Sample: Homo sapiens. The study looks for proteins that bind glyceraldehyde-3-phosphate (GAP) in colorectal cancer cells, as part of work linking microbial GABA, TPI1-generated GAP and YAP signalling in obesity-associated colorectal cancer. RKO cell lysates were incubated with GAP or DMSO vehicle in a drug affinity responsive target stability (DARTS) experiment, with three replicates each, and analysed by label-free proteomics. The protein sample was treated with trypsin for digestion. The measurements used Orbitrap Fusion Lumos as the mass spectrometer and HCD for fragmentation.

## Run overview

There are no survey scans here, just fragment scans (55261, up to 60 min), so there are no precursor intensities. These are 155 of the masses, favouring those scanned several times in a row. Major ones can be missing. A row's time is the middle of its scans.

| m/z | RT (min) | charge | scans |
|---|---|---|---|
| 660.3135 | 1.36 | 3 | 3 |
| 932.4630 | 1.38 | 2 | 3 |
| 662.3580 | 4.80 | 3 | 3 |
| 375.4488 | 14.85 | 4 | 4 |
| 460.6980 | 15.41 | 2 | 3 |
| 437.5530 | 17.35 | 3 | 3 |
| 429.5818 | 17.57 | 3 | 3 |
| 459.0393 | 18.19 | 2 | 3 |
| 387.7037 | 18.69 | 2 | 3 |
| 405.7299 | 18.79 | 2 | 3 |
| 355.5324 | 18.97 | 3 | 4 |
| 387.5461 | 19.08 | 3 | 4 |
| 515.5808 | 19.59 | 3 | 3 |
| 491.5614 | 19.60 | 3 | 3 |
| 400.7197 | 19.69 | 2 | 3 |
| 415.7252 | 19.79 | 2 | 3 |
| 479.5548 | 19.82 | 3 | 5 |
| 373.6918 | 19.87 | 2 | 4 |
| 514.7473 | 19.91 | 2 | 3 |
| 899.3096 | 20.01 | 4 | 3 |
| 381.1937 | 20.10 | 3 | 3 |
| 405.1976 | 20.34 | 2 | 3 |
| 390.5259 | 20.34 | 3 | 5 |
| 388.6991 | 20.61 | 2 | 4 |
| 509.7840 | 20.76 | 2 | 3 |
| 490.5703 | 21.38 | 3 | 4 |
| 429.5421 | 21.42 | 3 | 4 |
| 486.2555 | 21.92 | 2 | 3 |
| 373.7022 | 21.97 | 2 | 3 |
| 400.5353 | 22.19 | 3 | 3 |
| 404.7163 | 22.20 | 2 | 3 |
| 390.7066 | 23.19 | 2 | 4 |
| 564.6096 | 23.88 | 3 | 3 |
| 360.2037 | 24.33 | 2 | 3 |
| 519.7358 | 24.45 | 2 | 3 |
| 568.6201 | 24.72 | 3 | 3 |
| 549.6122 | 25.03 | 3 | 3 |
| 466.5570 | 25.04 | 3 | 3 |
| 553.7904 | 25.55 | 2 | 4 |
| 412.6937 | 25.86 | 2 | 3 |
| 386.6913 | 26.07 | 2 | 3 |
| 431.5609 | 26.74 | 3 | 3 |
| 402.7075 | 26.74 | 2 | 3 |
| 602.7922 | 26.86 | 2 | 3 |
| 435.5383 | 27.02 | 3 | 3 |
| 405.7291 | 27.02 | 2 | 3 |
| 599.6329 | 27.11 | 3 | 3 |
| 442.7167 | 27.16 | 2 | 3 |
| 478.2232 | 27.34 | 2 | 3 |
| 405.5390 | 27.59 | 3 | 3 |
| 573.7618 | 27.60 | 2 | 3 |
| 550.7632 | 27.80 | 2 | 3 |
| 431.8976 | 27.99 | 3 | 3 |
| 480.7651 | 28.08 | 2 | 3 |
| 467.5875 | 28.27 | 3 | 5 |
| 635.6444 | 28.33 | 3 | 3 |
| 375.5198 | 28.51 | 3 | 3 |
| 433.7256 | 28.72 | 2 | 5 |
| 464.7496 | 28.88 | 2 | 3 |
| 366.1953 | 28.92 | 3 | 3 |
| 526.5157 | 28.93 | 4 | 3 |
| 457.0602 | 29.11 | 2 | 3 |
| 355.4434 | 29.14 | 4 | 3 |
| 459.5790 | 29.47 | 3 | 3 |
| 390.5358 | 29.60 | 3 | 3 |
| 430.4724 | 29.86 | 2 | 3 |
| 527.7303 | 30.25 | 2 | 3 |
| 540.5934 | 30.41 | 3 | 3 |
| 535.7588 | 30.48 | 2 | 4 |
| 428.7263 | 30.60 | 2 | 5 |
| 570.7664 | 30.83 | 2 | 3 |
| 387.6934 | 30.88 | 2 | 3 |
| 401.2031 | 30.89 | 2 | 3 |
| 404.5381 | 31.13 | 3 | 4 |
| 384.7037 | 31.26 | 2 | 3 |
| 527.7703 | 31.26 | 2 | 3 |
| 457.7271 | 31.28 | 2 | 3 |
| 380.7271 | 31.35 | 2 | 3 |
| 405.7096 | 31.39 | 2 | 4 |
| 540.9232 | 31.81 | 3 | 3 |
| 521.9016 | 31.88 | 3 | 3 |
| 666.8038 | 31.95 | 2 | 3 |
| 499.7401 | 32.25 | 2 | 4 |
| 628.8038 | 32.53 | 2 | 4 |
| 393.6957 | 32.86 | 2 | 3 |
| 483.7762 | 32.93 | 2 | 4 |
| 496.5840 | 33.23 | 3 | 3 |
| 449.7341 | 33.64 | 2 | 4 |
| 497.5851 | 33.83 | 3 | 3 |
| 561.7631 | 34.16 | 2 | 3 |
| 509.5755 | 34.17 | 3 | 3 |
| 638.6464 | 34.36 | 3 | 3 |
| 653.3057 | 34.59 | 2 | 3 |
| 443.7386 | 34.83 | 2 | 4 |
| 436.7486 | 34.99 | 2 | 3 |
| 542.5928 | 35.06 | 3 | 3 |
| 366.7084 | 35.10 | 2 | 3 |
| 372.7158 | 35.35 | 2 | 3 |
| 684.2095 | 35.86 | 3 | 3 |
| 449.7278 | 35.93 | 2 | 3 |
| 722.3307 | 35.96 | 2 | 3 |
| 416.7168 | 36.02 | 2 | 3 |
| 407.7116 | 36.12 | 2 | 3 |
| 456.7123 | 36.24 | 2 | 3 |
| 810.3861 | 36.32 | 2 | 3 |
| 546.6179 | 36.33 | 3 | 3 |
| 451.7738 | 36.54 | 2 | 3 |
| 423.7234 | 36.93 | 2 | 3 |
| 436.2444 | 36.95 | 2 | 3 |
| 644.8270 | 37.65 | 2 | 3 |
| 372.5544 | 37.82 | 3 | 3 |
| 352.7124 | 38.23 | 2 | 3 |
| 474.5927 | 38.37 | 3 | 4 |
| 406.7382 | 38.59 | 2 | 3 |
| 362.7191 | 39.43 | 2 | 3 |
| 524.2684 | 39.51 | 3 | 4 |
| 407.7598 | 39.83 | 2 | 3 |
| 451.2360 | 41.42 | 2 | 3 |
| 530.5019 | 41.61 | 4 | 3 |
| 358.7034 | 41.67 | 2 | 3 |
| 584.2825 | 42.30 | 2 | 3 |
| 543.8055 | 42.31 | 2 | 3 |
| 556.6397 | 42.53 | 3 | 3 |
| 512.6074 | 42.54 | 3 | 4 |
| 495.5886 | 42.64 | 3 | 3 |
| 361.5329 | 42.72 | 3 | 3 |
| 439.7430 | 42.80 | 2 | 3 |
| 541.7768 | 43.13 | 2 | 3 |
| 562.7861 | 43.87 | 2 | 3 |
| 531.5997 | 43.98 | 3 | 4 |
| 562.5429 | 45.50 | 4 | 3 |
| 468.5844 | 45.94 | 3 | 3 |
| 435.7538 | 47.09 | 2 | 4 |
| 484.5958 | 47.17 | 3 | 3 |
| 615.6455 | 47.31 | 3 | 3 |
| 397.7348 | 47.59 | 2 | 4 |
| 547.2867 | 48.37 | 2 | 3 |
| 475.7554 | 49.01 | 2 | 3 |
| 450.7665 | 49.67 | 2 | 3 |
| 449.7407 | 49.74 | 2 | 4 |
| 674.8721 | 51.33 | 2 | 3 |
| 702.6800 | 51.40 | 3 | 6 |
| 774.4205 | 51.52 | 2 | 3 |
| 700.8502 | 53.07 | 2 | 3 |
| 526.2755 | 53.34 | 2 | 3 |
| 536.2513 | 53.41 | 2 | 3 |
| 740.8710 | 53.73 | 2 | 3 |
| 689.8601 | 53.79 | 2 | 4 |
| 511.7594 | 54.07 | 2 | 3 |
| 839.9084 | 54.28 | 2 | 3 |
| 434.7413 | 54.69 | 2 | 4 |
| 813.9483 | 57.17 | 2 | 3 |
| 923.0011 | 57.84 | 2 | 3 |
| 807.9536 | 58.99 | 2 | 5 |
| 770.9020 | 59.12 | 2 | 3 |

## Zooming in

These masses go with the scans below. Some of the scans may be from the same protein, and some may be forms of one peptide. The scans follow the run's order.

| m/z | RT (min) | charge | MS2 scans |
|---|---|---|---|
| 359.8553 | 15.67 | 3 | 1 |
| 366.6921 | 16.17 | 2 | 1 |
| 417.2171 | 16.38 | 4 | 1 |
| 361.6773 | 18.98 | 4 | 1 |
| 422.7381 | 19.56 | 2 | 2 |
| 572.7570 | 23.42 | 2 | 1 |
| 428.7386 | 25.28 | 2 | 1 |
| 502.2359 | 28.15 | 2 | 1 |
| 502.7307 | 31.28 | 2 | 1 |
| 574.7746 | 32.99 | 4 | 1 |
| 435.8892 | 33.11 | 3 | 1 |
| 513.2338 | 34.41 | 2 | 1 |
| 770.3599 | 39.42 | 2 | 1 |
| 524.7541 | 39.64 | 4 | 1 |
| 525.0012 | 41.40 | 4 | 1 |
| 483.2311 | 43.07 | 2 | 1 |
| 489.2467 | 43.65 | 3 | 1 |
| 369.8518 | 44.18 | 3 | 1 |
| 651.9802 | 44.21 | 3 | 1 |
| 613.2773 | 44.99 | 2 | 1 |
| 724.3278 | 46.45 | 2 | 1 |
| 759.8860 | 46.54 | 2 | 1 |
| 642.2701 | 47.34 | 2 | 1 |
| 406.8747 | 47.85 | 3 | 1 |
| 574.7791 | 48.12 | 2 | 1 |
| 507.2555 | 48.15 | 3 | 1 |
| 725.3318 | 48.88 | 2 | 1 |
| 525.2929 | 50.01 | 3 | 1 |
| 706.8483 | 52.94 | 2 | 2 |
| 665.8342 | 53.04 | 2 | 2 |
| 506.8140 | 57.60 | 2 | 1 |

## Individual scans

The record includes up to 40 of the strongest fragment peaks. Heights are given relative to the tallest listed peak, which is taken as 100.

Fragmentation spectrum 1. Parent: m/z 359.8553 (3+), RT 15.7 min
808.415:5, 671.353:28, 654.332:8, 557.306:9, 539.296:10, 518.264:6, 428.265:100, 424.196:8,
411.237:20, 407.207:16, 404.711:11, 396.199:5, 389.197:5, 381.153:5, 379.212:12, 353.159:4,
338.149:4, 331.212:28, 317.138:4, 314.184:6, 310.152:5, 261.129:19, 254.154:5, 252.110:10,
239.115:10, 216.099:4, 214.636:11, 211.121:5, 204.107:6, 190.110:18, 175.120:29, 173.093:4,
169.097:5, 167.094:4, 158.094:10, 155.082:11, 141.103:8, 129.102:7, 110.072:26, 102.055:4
Matches:
- PATHNEPGVR, probability 0.99
Assigned peaks: 175.120: y1+, 331.212: y3+, 428.265: y4+, 214.636: y4++, 557.306: y5+, 671.353: y6+, 808.415: y7+, 404.711: y7++, 169.097: b2+, 407.207: b4+, 204.107: b4++, 261.129: b5++, 158.094: y1-NH3+, 314.184: y3-NH3+, 411.237: y4-NH3+, 539.296: y5-H2O+, 654.332: y6-NH3+, 396.199: y7-NH3++, 389.197: b4-H2O+, 317.138: b6-NH3++, 141.103: a2+, 379.212: a4+, 155.082: internal-PG, 173.093: internal-AT, 211.121: internal-TH-CO, 239.115: internal-TH, 252.110: internal-HN, 254.154: internal-PGV, 310.152: internal-ATH, 353.159: internal-THN, 381.153: internal-HNE, 424.196: internal-ATHN, 102.055: imm E, 110.072: imm H

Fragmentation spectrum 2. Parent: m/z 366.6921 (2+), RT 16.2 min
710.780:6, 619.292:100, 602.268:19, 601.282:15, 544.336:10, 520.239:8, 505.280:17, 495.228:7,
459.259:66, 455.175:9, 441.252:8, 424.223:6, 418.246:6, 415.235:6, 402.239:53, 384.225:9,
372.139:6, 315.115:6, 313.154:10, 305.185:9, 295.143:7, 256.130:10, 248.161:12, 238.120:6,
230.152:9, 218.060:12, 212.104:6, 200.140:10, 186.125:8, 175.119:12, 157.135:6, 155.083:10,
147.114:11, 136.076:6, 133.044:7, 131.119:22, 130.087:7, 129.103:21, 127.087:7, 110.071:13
Matches:
- IC[Carbamidomethyl]GPGTK, probability 0.99
Assigned peaks: 147.114: y1+, 248.161: y2+, 305.185: y3+, 402.239: y4+, 459.259: y5+, 619.292: y6+, 129.103: y1-H2O+, 130.087: y1-NH3+, 230.152: y2-H2O+, 384.225: y4-H2O+, 441.252: y5-H2O+, 601.282: y6-H2O+, 602.268: y6-NH3+, 127.087: internal-GP-CO, 155.083: internal-GP, 212.104: internal-GPG, 218.060: internal-C[Carbamidomethyl]G, 238.120: internal-PGT-H2O, 256.130: internal-PGT, 313.154: internal-GPGT, 315.115: internal-C[Carbamidomethyl]GP, 372.139: internal-C[Carbamidomethyl]GPG, 133.044: imm C(cam)

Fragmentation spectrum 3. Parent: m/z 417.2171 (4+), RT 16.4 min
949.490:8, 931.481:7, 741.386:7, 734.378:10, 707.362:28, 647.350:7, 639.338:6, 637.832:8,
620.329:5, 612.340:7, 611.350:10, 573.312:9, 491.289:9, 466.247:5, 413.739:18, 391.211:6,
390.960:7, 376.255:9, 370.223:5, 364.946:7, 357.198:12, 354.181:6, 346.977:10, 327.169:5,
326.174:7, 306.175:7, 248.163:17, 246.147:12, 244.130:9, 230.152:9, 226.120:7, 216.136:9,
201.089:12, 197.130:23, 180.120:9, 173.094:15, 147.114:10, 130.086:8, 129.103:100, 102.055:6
Matches:
- SKAELM[Carbamidomethyl]EISEDKTK, probability 0.55
- SKAE[Carbamidomethyl]LMEISEDKTK, probability 0.10
- [Carbamidomethyl]-SKAELMEISEDKTK, probability 0.05
Same sequence; the site is what is uncertain.
Assigned peaks (first sequence): 147.114: y1+, 248.163: y2+, 376.255: y3+, 491.289: y4+, 246.147: y4++, 620.329: y5+, 707.362: y6+, 354.181: y6++, 949.490: y8+, 216.136: b2+, 129.103: y1-H2O+, 130.086: y1-NH3+, 230.152: y2-H2O+, 180.120: y3-NH3++, 931.481: y8-H2O+, 466.247: y8-H2O++, 102.055: imm E

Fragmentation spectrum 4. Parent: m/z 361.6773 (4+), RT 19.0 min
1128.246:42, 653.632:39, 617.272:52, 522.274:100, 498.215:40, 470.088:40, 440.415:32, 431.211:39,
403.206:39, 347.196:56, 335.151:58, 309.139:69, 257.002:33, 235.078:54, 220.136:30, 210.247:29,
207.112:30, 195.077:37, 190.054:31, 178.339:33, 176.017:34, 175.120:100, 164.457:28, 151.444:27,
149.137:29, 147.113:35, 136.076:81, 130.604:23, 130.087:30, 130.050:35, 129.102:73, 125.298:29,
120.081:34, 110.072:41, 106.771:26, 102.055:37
Matches: none found

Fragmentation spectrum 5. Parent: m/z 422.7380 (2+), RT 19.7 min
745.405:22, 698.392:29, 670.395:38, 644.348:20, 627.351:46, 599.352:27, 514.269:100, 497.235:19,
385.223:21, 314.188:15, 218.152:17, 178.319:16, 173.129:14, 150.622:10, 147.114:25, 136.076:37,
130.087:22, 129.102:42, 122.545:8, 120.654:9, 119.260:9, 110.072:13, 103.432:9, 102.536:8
Matches: no confident match

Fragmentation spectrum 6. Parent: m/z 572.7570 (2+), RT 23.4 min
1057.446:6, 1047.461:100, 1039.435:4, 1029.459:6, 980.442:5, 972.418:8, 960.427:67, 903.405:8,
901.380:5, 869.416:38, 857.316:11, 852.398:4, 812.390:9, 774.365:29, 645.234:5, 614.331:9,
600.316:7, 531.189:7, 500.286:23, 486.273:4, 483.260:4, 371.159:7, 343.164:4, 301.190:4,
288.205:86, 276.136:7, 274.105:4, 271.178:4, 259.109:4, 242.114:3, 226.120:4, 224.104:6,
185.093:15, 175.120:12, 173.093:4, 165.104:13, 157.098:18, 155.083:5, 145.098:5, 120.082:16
Matches:
- PSGEC[Carbamidomethyl]NPDLR, probability 0.90
Assigned peaks: 175.120: y1+, 288.205: y2+, 500.286: y4+, 614.331: y5+, 774.365: y6+, 903.405: y7+, 960.427: y8+, 1047.461: y9+, 185.093: b2+, 242.114: b3+, 371.159: b4+, 531.189: b5+, 645.234: b6+, 857.316: b8+, 271.178: y2-NH3+, 483.260: y4-NH3+, 1029.459: y9-H2O+, 224.104: b3-H2O+, 157.098: a2+, 343.164: a4+, 274.105: internal-SGE

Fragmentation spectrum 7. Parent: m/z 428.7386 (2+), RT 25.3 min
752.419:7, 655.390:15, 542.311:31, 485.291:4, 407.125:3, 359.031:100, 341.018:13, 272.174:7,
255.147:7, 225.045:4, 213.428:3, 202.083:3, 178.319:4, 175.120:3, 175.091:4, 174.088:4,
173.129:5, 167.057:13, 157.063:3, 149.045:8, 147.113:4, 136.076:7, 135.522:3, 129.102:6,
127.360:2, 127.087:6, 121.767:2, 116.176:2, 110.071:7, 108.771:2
Matches:
- NSLGVNPR, probability 0.99
Assigned peaks: 175.120: y1+, 272.174: y2+, 485.291: y4+, 542.311: y5+, 655.390: y6+, 202.083: b2+, 255.147: y2-NH3+, 174.088: a2+

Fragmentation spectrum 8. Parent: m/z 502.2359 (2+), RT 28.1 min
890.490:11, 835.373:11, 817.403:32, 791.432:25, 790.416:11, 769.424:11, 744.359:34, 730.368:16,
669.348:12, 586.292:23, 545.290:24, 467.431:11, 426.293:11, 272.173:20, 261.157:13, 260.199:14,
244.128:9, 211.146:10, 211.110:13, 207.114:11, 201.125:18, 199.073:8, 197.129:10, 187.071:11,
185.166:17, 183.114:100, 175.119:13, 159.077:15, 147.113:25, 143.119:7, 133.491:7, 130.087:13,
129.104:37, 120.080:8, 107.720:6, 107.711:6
Matches:
- GESGQSWPR, probability 0.99
Assigned peaks: 175.119: y1+, 272.173: y2+, 545.290: y4+, 730.368: y6+, 817.403: y7+, 187.071: b2+, 159.077: a2+

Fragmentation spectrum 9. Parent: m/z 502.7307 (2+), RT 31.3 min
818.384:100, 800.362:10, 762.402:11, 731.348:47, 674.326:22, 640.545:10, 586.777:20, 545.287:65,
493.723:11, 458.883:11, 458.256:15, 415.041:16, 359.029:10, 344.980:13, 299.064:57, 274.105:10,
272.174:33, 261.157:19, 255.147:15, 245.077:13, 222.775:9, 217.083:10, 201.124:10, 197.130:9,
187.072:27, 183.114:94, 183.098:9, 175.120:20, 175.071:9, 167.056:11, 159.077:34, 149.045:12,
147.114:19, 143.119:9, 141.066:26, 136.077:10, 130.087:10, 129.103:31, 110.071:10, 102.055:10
Compared with scan 8, the neutral mass is about 0.99 Da heavier. Shared peaks include that scan's b2+, y1+, y2+ and y4+. Moved by the same mass: scan 8's y6+ to 731.348, y7+ to 818.384.
Matches:
- GESGQ[Deamidated]SWPR, probability 0.99
Assigned peaks: 175.120: y1+, 272.174: y2+, 458.256: y3+, 545.287: y4+, 674.326: y5+, 731.348: y6+, 818.384: y7+, 187.072: b2+, 274.105: b3+, 255.147: y2-NH3+, 800.362: y7-H2O+, 159.077: a2+, 493.723: p-H2O++, 217.083: internal-ES, 102.055: imm E

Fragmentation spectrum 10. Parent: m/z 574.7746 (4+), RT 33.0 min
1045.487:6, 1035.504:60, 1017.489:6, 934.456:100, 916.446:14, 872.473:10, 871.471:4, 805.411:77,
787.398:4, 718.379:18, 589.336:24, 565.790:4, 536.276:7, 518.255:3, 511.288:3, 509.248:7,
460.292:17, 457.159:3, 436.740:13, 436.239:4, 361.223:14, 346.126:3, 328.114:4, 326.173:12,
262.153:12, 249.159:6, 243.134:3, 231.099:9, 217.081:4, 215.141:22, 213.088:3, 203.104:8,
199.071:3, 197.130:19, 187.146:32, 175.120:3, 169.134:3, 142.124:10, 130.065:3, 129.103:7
Matches: unidentified

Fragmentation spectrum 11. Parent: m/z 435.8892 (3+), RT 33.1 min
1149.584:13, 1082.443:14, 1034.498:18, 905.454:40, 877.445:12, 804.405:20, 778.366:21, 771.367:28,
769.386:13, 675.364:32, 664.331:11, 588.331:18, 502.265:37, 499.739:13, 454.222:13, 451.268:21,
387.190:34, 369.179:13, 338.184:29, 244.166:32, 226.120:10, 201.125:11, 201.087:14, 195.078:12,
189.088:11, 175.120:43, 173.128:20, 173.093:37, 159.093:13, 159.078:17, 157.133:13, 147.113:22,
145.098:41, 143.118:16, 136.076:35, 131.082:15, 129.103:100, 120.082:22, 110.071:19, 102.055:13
Matches:
- LSAETESHIYR, probability 0.99
Assigned peaks: 175.120: y1+, 338.184: y2+, 451.268: y3+, 588.331: y4+, 675.364: y5+, 804.405: y6+, 905.454: y7+, 1034.498: y8+, 201.125: b2+, 173.128: a2+, 244.166: a3+, 102.055: imm E, 110.071: imm H, 136.076: imm Y

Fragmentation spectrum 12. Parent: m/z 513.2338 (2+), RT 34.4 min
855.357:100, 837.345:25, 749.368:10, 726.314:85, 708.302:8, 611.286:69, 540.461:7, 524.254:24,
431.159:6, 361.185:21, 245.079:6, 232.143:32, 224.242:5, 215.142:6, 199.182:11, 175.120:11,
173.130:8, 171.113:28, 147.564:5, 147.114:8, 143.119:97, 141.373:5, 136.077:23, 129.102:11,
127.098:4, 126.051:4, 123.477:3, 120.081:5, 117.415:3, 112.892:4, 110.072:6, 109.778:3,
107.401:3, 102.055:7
Matches:
- GLEDSYEGR, probability 0.99
Assigned peaks: 175.120: y1+, 232.143: y2+, 361.185: y3+, 524.254: y4+, 611.286: y5+, 726.314: y6+, 855.357: y7+, 171.113: b2+, 708.302: y6-H2O+, 837.345: y7-H2O+, 143.119: a2+, 245.079: internal-ED, 102.055: imm E, 136.077: imm Y

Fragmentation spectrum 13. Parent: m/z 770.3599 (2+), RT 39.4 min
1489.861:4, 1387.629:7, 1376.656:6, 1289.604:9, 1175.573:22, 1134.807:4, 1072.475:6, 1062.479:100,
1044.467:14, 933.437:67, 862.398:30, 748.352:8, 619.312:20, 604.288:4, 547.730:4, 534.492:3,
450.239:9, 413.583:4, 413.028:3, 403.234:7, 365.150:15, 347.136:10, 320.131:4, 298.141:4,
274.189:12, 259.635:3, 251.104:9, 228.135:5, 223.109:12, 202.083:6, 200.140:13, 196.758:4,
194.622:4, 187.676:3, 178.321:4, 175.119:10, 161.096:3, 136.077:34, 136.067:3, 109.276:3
Matches:
- YSNIEANESEEVR, probability 0.99
Assigned peaks: 175.119: y1+, 274.189: y2+, 403.234: y3+, 619.312: y5+, 748.352: y6+, 862.398: y7+, 933.437: y8+, 1062.479: y9+, 1175.573: y10+, 1289.604: y11+, 1376.656: y12+, 251.104: b2+, 365.150: b3+, 1044.467: y9-H2O+, 347.136: b3-H2O+, 223.109: a2+, 200.140: internal-NI-CO, 202.083: internal-SN, 228.135: internal-NI, 136.077: imm Y

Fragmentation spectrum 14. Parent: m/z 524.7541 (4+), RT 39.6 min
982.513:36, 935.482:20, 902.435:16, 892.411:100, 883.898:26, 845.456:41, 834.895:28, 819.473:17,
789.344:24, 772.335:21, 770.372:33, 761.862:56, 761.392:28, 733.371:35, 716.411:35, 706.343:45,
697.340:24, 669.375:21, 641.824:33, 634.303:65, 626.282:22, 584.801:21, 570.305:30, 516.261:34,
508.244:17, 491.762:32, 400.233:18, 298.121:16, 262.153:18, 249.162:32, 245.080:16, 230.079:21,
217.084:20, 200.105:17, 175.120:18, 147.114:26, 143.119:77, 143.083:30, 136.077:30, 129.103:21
Matches:
- AAGIDEQENWHEGKENIR, probability 0.99
Assigned peaks: 175.120: y1+, 716.411: y6+, 845.456: y7+, 982.513: y8+, 491.762: y8++, 584.801: y9++, 641.824: y10++, 706.343: y11++, 770.372: y12++, 834.895: y13++, 892.411: y14++, 143.083: b2+, 200.105: b3+, 626.282: b11++, 697.340: y11-H2O++, 761.862: y12-NH3++, 883.898: y14-NH3++, 217.084: internal-DE-CO, 245.080: internal-DE

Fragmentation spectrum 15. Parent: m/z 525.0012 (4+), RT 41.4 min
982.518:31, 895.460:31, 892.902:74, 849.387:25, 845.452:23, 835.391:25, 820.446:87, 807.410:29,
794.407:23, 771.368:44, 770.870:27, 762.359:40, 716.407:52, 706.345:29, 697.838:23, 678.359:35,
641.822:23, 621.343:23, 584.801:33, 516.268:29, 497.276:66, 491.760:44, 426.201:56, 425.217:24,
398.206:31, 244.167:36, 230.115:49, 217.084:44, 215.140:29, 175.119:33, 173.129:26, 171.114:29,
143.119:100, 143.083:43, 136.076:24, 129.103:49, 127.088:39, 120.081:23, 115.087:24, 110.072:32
Relative to scan 14, this peptide measures about 0.99 Da heavier. The peaks in common include scan 14's y1+, y6+, y7+, y8+, y8++, y9++, y10++ and y11++. Shifted by that mass, divided by the ion's charge: that scan's y12++ to 770.870, y13++ to 835.391, y14++ to 892.902.
Matches:
- AAGIDEQ[Deamidated]ENWHEGKENIR, probability 0.98
Assigned peaks: 175.119: y1+, 716.407: y6+, 845.452: y7+, 982.518: y8+, 491.760: y8++, 584.801: y9++, 641.822: y10++, 706.345: y11++, 770.870: y12++, 835.391: y13++, 892.902: y14++, 143.083: b2+, 697.838: y11-NH3++, 762.359: y12-NH3++, 115.087: a2+, 110.072: imm H, 771.368: y12++ isotope

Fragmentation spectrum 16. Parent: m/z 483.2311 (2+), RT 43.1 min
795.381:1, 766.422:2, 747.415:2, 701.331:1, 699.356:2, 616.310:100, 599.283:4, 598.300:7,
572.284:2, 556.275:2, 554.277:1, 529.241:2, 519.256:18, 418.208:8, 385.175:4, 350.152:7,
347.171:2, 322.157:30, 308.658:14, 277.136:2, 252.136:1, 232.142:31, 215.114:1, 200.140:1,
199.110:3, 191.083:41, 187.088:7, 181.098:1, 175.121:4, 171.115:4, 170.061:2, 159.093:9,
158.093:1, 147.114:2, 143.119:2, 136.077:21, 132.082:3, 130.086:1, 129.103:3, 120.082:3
Matches:
- YWPTADGR, probability 0.99
Assigned peaks: 175.121: y1+, 232.142: y2+, 347.171: y3+, 418.208: y4+, 519.256: y5+, 616.310: y6+, 308.658: y6++, 350.152: b2+, 158.093: y1-NH3+, 215.114: y2-NH3+, 598.300: y6-H2O+, 599.283: y6-NH3+, 322.157: a2+, 171.115: internal-PT-CO, 181.098: internal-PT-H2O, 199.110: internal-PT, 385.175: internal-PTAD, 136.077: imm Y, 159.093: imm W

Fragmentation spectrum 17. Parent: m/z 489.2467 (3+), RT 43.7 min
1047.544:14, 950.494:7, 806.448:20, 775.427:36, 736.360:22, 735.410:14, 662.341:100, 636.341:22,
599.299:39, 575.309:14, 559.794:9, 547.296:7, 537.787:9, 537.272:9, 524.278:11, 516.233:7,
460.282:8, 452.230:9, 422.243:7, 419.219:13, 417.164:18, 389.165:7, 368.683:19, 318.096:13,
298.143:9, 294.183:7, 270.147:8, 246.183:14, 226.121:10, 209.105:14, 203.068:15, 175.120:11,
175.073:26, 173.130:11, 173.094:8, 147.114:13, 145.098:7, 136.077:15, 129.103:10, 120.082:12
Matches:
- ATSELDLEM[Oxidation]EALK, probability 0.90
Assigned peaks: 147.114: y1+, 460.282: y4+, 736.360: y6+, 368.683: y6++, 173.094: b2+, 389.165: b4+, 129.103: y1-H2O+, 145.098: a2+
Apparently also in the isolation window: ATAVVDGAFK (2+, m/z 489.77): 294.183: y2+, 422.243: y4+, 537.272: y5+, 636.341: y6+, 735.410: y7+, 806.448: y8+

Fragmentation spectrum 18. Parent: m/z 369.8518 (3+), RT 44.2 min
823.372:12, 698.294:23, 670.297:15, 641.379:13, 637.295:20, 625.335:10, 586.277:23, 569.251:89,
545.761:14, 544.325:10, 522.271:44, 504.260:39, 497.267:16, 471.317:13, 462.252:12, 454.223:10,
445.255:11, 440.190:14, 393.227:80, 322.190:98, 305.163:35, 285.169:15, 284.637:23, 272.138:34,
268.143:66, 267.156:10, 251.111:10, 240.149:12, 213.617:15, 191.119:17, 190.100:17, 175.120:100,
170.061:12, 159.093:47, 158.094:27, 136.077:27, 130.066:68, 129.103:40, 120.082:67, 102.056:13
Matches:
- QRWDEAFR, probability 0.99
Assigned peaks: 175.120: y1+, 322.190: y2+, 393.227: y3+, 522.271: y4+, 637.295: y5+, 823.372: y6+, 285.169: b2+, 586.277: b4+, 158.094: y1-NH3+, 305.163: y2-NH3+, 504.260: y4-H2O+, 267.156: b2-H2O+, 268.143: b2-NH3+, 454.223: b3-NH3+, 569.251: b4-NH3+, 284.637: b4-H2O++, 698.294: b5-NH3+, 102.056: imm E, 120.082: imm F, 159.093: imm W

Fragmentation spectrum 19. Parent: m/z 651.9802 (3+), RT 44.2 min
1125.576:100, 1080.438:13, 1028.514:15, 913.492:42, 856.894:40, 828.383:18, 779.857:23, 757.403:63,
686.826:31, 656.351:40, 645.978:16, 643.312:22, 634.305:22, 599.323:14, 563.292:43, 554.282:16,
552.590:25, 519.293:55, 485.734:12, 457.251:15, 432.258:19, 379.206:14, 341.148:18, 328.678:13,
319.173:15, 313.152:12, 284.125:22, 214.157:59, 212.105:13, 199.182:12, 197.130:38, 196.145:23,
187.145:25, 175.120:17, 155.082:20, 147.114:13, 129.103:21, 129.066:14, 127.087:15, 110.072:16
Matches:
- QIGPGESC[Carbamidomethyl]PDGVTHSISGR, probability 0.99
Assigned peaks: 175.120: y1+, 319.173: y3+, 432.258: y4+, 519.293: y5+, 656.351: y6+, 328.678: y6++, 757.403: y7+, 379.206: y7++, 913.492: y9+, 457.251: y9++, 1028.514: y10+, 1125.576: y11+, 563.292: y11++, 643.312: y12++, 686.826: y13++, 779.857: y15++, 828.383: y16++, 552.590: y16+++, 856.894: y17++, 554.282: y11-H2O++, 634.305: y12-H2O++, 1080.438: b11-H2O+, 214.157: a2+, 645.978: p-H2O+++, 127.087: internal-GP-CO, 155.082: internal-GP, 212.105: internal-GPG, 284.125: internal-PGE, 341.148: internal-GPGE, 110.072: imm H

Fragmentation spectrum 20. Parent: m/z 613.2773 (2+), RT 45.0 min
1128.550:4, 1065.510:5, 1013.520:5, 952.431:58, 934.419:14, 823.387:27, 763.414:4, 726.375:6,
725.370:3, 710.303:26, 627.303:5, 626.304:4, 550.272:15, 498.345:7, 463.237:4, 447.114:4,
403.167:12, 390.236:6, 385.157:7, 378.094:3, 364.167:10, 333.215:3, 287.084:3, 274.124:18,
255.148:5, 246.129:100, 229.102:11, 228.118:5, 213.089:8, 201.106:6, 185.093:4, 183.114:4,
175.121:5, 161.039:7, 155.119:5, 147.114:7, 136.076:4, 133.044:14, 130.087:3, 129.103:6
Matches:
- C[Carbamidomethyl]IELC[Carbamidomethyl]C[Carbamidomethyl]GSVK, probability 0.99
Assigned peaks: 147.114: y1+, 333.215: y3+, 390.236: y4+, 550.272: y5+, 710.303: y6+, 823.387: y7+, 952.431: y8+, 1065.510: y9+, 274.124: b2+, 403.167: b3+, 129.103: y1-H2O+, 130.087: y1-NH3+, 934.419: y8-H2O+, 385.157: b3-H2O+, 133.044: a1+, 246.129: a2+, 378.094: internal-C[Carbamidomethyl]C[Carbamidomethyl]G

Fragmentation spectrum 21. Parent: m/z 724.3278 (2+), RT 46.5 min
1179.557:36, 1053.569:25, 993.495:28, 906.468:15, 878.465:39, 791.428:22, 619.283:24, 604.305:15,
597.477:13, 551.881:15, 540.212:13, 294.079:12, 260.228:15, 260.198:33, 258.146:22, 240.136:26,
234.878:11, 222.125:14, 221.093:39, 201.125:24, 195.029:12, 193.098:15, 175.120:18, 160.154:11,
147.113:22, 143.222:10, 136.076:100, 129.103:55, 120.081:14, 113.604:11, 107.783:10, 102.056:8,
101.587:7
Matches: unassigned

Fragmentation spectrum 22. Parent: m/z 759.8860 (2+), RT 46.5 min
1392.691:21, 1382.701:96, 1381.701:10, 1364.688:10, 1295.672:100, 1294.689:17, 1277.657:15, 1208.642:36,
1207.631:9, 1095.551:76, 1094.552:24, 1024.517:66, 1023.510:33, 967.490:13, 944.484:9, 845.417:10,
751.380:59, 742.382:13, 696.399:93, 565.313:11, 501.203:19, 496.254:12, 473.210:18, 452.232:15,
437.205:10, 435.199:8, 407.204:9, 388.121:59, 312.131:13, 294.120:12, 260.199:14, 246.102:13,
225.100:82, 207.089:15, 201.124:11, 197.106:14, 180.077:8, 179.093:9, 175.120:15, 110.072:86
Matches:
- HSSLAGC[Carbamidomethyl]QIINYR, probability 0.99
Assigned peaks: 175.120: y1+, 452.232: y3+, 565.313: y4+, 1023.510: y8+, 1094.552: y9+, 1207.631: y10+, 1381.701: y12+, 225.100: b2+, 312.131: b3+, 496.254: b5+, 435.199: y3-NH3+, 1364.688: y12-NH3+, 207.089: b2-H2O+, 294.120: b3-H2O+, 407.204: b4-H2O+, 197.106: a2+, 110.072: imm H

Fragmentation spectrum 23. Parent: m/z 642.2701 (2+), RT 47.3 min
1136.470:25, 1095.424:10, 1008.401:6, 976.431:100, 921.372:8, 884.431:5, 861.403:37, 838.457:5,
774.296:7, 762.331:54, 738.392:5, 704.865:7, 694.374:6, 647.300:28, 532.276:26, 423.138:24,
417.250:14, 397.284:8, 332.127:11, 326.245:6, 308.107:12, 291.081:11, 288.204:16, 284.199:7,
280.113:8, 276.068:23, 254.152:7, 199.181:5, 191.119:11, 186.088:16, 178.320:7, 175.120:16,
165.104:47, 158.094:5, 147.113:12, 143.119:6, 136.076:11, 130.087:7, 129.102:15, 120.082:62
Matches:
- FC[Carbamidomethyl]N[Deamidated]VDDDELR, probability 0.99
Assigned peaks: 175.120: y1+, 288.204: y2+, 417.250: y3+, 532.276: y4+, 647.300: y5+, 762.331: y6+, 861.403: y7+, 976.431: y8+, 1136.470: y9+, 308.107: b2+, 423.138: b3+, 158.094: y1-NH3+, 280.113: a2+, 276.068: internal-C[Carbamidomethyl]N[Deamidated], 120.082: imm F

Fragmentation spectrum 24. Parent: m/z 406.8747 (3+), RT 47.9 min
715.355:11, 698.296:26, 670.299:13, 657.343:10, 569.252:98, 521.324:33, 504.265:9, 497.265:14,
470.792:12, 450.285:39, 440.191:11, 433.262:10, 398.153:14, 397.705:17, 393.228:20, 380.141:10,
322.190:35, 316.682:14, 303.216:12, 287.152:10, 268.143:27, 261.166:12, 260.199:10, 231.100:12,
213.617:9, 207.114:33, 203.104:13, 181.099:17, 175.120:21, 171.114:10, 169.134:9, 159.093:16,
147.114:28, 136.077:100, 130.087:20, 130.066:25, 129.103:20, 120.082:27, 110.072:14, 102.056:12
Matches:
- [Gln->pyro-Glu]-QRWDEAFRK, probability 0.99
Assigned peaks: 147.114: y1+, 303.216: y2+, 450.285: y3+, 521.324: y4+, 261.166: y4++, 268.143: b2+, 569.252: b4+, 698.296: b5+, 129.103: y1-H2O+, 130.087: y1-NH3+, 433.262: y3-NH3+, 316.682: y5-H2O++, 670.299: a5+, 102.056: imm E, 120.082: imm F, 159.093: imm W

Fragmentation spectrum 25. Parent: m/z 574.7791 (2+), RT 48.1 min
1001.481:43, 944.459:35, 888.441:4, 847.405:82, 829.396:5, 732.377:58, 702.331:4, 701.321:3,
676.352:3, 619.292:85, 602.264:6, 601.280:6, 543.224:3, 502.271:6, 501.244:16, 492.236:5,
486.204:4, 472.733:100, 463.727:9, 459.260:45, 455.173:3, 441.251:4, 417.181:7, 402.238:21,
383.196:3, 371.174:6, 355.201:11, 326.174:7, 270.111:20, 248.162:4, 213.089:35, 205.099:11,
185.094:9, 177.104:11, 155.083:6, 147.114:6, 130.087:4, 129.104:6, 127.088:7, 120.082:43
Compared with scan 2, the neutral mass is about 416.17 Da heavier. The peaks in common include that scan's y1+, y2+, y4+, y5+ and y6+.
Matches:
- FGPDIC[Carbamidomethyl]GPGTK, probability 0.99
Assigned peaks: 147.114: y1+, 248.162: y2+, 402.238: y4+, 459.260: y5+, 619.292: y6+, 732.377: y7+, 847.405: y8+, 944.459: y9+, 472.733: y9++, 1001.481: y10+, 501.244: y10++, 205.099: b2+, 417.181: b4+, 129.104: y1-H2O+, 130.087: y1-NH3+, 441.251: y5-H2O+, 601.280: y6-H2O+, 602.264: y6-NH3+, 829.396: y8-H2O+, 463.727: y9-H2O++, 492.236: y10-H2O++, 177.104: a2+, 127.088: internal-GP-CO, 155.083: internal-GP, 185.094: internal-PD-CO, 213.089: internal-PD, 270.111: internal-GPD, 326.174: internal-PDI, 383.196: internal-GPDI, 486.204: internal-PDIC[Carbamidomethyl], 543.224: internal-PDIC[Carbamidomethyl]G, 120.082: imm F

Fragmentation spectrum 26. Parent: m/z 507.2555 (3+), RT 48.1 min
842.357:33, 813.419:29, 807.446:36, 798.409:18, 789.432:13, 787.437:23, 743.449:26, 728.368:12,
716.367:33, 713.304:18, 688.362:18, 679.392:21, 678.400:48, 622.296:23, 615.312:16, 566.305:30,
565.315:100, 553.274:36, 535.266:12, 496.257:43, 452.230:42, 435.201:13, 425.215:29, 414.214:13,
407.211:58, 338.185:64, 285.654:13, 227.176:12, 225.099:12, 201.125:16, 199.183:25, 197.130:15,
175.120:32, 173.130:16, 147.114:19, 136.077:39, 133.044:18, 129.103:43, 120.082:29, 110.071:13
Compared with scan 22, the neutral mass is about 0.99 Da heavier. Shared peaks include that scan's b2+, b5+, y1+, y3+ and y4+.
Matches:
- HSSLAGC[Carbamidomethyl]Q[Deamidated]IINYR, probability 0.95
Assigned peaks: 175.120: y1+, 338.185: y2+, 452.230: y3+, 565.315: y4+, 678.400: y5+, 807.446: y6+, 225.099: b2+, 425.215: b4+, 496.257: b5+, 553.274: b6+, 713.304: b7+, 842.357: b8+, 435.201: y3-NH3+, 407.211: b4-H2O+, 535.266: b6-H2O+, 173.130: internal-SL-CO, 199.183: internal-II-CO, 201.125: internal-SL, 227.176: internal-II, 110.071: imm H, 133.044: imm C(cam), 136.077: imm Y

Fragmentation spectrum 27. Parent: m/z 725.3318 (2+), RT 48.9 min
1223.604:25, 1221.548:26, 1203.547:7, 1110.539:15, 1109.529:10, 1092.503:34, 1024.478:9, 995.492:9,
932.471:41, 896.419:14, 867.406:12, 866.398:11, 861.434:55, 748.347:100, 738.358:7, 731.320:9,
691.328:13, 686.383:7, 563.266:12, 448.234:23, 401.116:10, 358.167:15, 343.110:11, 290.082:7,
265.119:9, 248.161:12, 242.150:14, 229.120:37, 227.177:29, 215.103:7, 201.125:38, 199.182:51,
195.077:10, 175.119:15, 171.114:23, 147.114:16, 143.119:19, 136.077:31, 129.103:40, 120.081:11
Matches:
- VEEC[Carbamidomethyl]ALGQDLC[Carbamidomethyl]R, probability 0.99
Assigned peaks: 175.119: y1+, 448.234: y3+, 563.266: y4+, 691.328: y5+, 748.347: y6+, 861.434: y7+, 932.471: y8+, 1092.503: y9+, 1221.548: y10+, 229.120: b2+, 358.167: b3+, 731.320: y6-NH3+, 1203.547: y10-H2O+, 201.125: a2+, 143.119: internal-LG-CO, 171.114: internal-LG, 242.150: internal-ALG, 290.082: internal-EC[Carbamidomethyl]

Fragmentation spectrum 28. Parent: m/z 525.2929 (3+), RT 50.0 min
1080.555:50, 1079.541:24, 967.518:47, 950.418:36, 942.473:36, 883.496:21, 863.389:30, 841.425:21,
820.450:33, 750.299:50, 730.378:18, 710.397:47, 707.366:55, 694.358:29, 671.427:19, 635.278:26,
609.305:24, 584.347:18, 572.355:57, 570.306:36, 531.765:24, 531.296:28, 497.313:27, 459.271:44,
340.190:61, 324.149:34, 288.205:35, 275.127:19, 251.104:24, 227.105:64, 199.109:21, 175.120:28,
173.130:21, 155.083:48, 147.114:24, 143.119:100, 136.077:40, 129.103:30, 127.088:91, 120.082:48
Matches:
- GPPELLFIHGGHTAK, probability 0.99
Assigned peaks: 147.114: y1+, 570.306: y6+, 707.366: y7+, 820.450: y8+, 967.518: y9+, 710.397: y13++, 155.083: b2+, 531.296: b10++, 129.103: y1-H2O+, 127.088: a2+, 340.190: internal-PEL, 120.082: imm F

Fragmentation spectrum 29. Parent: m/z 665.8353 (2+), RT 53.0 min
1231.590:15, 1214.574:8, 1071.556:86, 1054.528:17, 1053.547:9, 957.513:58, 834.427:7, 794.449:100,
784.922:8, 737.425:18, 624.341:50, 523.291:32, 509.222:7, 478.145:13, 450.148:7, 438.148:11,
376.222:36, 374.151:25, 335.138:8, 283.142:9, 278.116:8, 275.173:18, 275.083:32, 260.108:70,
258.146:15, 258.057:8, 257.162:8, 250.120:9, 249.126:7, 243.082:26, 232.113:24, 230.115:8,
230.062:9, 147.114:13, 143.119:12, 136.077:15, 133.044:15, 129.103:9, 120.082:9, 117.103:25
Matches:
- VC[Carbamidomethyl]NYGLTFTQK, probability 0.99
Assigned peaks: 147.114: y1+, 275.173: y2+, 376.222: y3+, 523.291: y4+, 624.341: y5+, 737.425: y6+, 794.449: y7+, 957.513: y8+, 1071.556: y9+, 1231.590: y10+, 260.108: b2+, 374.151: b3+, 129.103: y1-H2O+, 257.162: y2-H2O+, 258.146: y2-NH3+, 1053.547: y9-H2O+, 1054.528: y9-NH3+, 232.113: a2+, 230.115: internal-TQ, 249.126: internal-TF, 250.120: internal-NY-CO, 275.083: internal-C[Carbamidomethyl]N, 278.116: internal-NY, 335.138: internal-NYG, 438.148: internal-C[Carbamidomethyl]NY, 120.082: imm F, 133.044: imm C(cam), 136.077: imm Y

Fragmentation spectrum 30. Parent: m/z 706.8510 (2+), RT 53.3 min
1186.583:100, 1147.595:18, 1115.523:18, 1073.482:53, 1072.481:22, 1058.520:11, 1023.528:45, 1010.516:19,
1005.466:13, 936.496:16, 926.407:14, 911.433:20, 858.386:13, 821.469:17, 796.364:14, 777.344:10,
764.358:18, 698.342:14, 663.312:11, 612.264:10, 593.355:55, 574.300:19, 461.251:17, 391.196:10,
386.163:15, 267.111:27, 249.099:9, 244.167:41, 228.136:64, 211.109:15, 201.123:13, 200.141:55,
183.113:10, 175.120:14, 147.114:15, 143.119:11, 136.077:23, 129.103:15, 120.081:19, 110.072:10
Matches:
- VQIFEYNENTR, probability 0.60
Assigned peaks: 175.120: y1+, 796.364: y6+, 1072.481: y8+, 228.136: b2+, 211.109: b2-NH3+, 1005.466: b8-H2O+, 200.141: a2+, 698.342: p-NH3++, 120.081: imm F, 136.077: imm Y

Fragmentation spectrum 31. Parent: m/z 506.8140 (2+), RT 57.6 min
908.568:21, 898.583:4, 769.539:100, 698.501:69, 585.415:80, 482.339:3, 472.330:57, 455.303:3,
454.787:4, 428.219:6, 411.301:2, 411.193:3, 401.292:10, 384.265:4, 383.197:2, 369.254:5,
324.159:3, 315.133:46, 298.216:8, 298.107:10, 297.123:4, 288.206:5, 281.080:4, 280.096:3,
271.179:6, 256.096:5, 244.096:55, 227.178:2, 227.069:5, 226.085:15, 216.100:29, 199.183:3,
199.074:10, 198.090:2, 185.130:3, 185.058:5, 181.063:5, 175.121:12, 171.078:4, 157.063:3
Matches:
- NEALIALLR, probability 0.99
Assigned peaks: 175.121: y1+, 288.206: y2+, 401.292: y3+, 472.330: y4+, 585.415: y5+, 698.501: y6+, 769.539: y7+, 898.583: y8+, 244.096: b2+, 315.133: b3+, 428.219: b4+, 271.179: y2-NH3+, 384.265: y3-NH3+, 455.303: y4-NH3+, 226.085: b2-H2O+, 227.069: b2-NH3+, 297.123: b3-H2O+, 298.107: b3-NH3+, 411.193: b4-NH3+, 216.100: a2+, 185.130: internal-AL, 199.183: internal-LI-CO, 227.178: internal-LI, 298.216: internal-ALI, 369.254: internal-ALIA, 411.301: internal-LIAL

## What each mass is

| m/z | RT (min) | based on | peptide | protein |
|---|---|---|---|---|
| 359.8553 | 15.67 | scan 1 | PATHNEPGVR | SEPTIN11 |
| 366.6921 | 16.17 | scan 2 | IC[Carbamidomethyl]GPGTK | CALR (or a close relative) |
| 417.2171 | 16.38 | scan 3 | SKAELM[Carbamidomethyl]EISEDKTK (uncertain) | SSB, if the peptide is right |
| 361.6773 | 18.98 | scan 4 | no label | - |
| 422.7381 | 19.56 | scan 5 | no label | - |
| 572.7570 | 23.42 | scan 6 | PSGEC[Carbamidomethyl]NPDLR | RBBP4 (or a close relative) |
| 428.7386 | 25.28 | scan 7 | NSLGVNPR | LCP1 |
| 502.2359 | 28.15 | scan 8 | GESGQSWPR | PTGES3 |
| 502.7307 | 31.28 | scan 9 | GESGQ[Deamidated]SWPR | PTGES3 |
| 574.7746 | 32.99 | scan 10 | no label | - |
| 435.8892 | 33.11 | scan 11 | LSAETESHIYR | CYB561D2 |
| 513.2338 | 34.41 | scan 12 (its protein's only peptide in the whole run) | GLEDSYEGR | PLBD2 (rests on one peptide) |
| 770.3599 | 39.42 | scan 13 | YSNIEANESEEVR | CAPNS1 |
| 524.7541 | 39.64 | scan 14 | AAGIDEQENWHEGKENIR | LAP3 |
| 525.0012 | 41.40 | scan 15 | AAGIDEQ[Deamidated]ENWHEGKENIR | LAP3 |
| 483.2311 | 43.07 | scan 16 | YWPTADGR | SMS |
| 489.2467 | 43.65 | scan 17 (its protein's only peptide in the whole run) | ATSELDLEM[Oxidation]EALK | PDGFRA (rests on one peptide) |
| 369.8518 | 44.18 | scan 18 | QRWDEAFR | APEX1 |
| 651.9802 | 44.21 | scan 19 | QIGPGESC[Carbamidomethyl]PDGVTHSISGR | CDCP1 |
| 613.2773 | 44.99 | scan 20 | C[Carbamidomethyl]IELC[Carbamidomethyl]C[Carbamidomethyl]GSVK | ATP1A1 |
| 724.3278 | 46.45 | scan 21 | no label | - |
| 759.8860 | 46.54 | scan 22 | HSSLAGC[Carbamidomethyl]QIINYR | CLTC |
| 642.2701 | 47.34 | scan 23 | FC[Carbamidomethyl]N[Deamidated]VDDDELR | CAND1 |
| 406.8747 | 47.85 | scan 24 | [Gln->pyro-Glu]-QRWDEAFRK | APEX1 |
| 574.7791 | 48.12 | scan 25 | FGPDIC[Carbamidomethyl]GPGTK | CALR |
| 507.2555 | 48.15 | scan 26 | HSSLAGC[Carbamidomethyl]Q[Deamidated]IINYR | CLTC |
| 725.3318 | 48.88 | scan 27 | VEEC[Carbamidomethyl]ALGQDLC[Carbamidomethyl]R | PLAUR |
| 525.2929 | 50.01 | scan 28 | GPPELLFIHGGHTAK | RBBP4 (or a close relative) |
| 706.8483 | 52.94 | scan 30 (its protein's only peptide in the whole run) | VQIFEYNENTR (uncertain) | SEH1L, if the peptide is right (rests on one peptide) |
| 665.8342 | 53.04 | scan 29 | VC[Carbamidomethyl]NYGLTFTQK | VDAC3 |
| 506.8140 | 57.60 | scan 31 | NEALIALLR | LCP1 |

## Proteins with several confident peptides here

- Scans 2 and 25: 2 peptides of Calreticulin (CALR, P27797). These scans cover residues 132-142 of its 417 residues. 1 of the peptides could also come from a close relative.
- Scans 6 and 28: 2 peptides of Histone-binding protein RBBP4 (RBBP4, Q09028). These scans cover residues 163-172 and 362-376 of its 425 residues. Each could also come from a close relative.
- Scans 7 and 31: 2 peptides of Plastin-2 (LCP1, P13796). These scans cover residues 245-253 and 405-412 of its 627 residues.
- Scans 18 and 24: 2 peptides of DNA repair nuclease/redox regulator APEX1 (APEX1, P27695). These scans cover residues 186-194 of its 318 residues.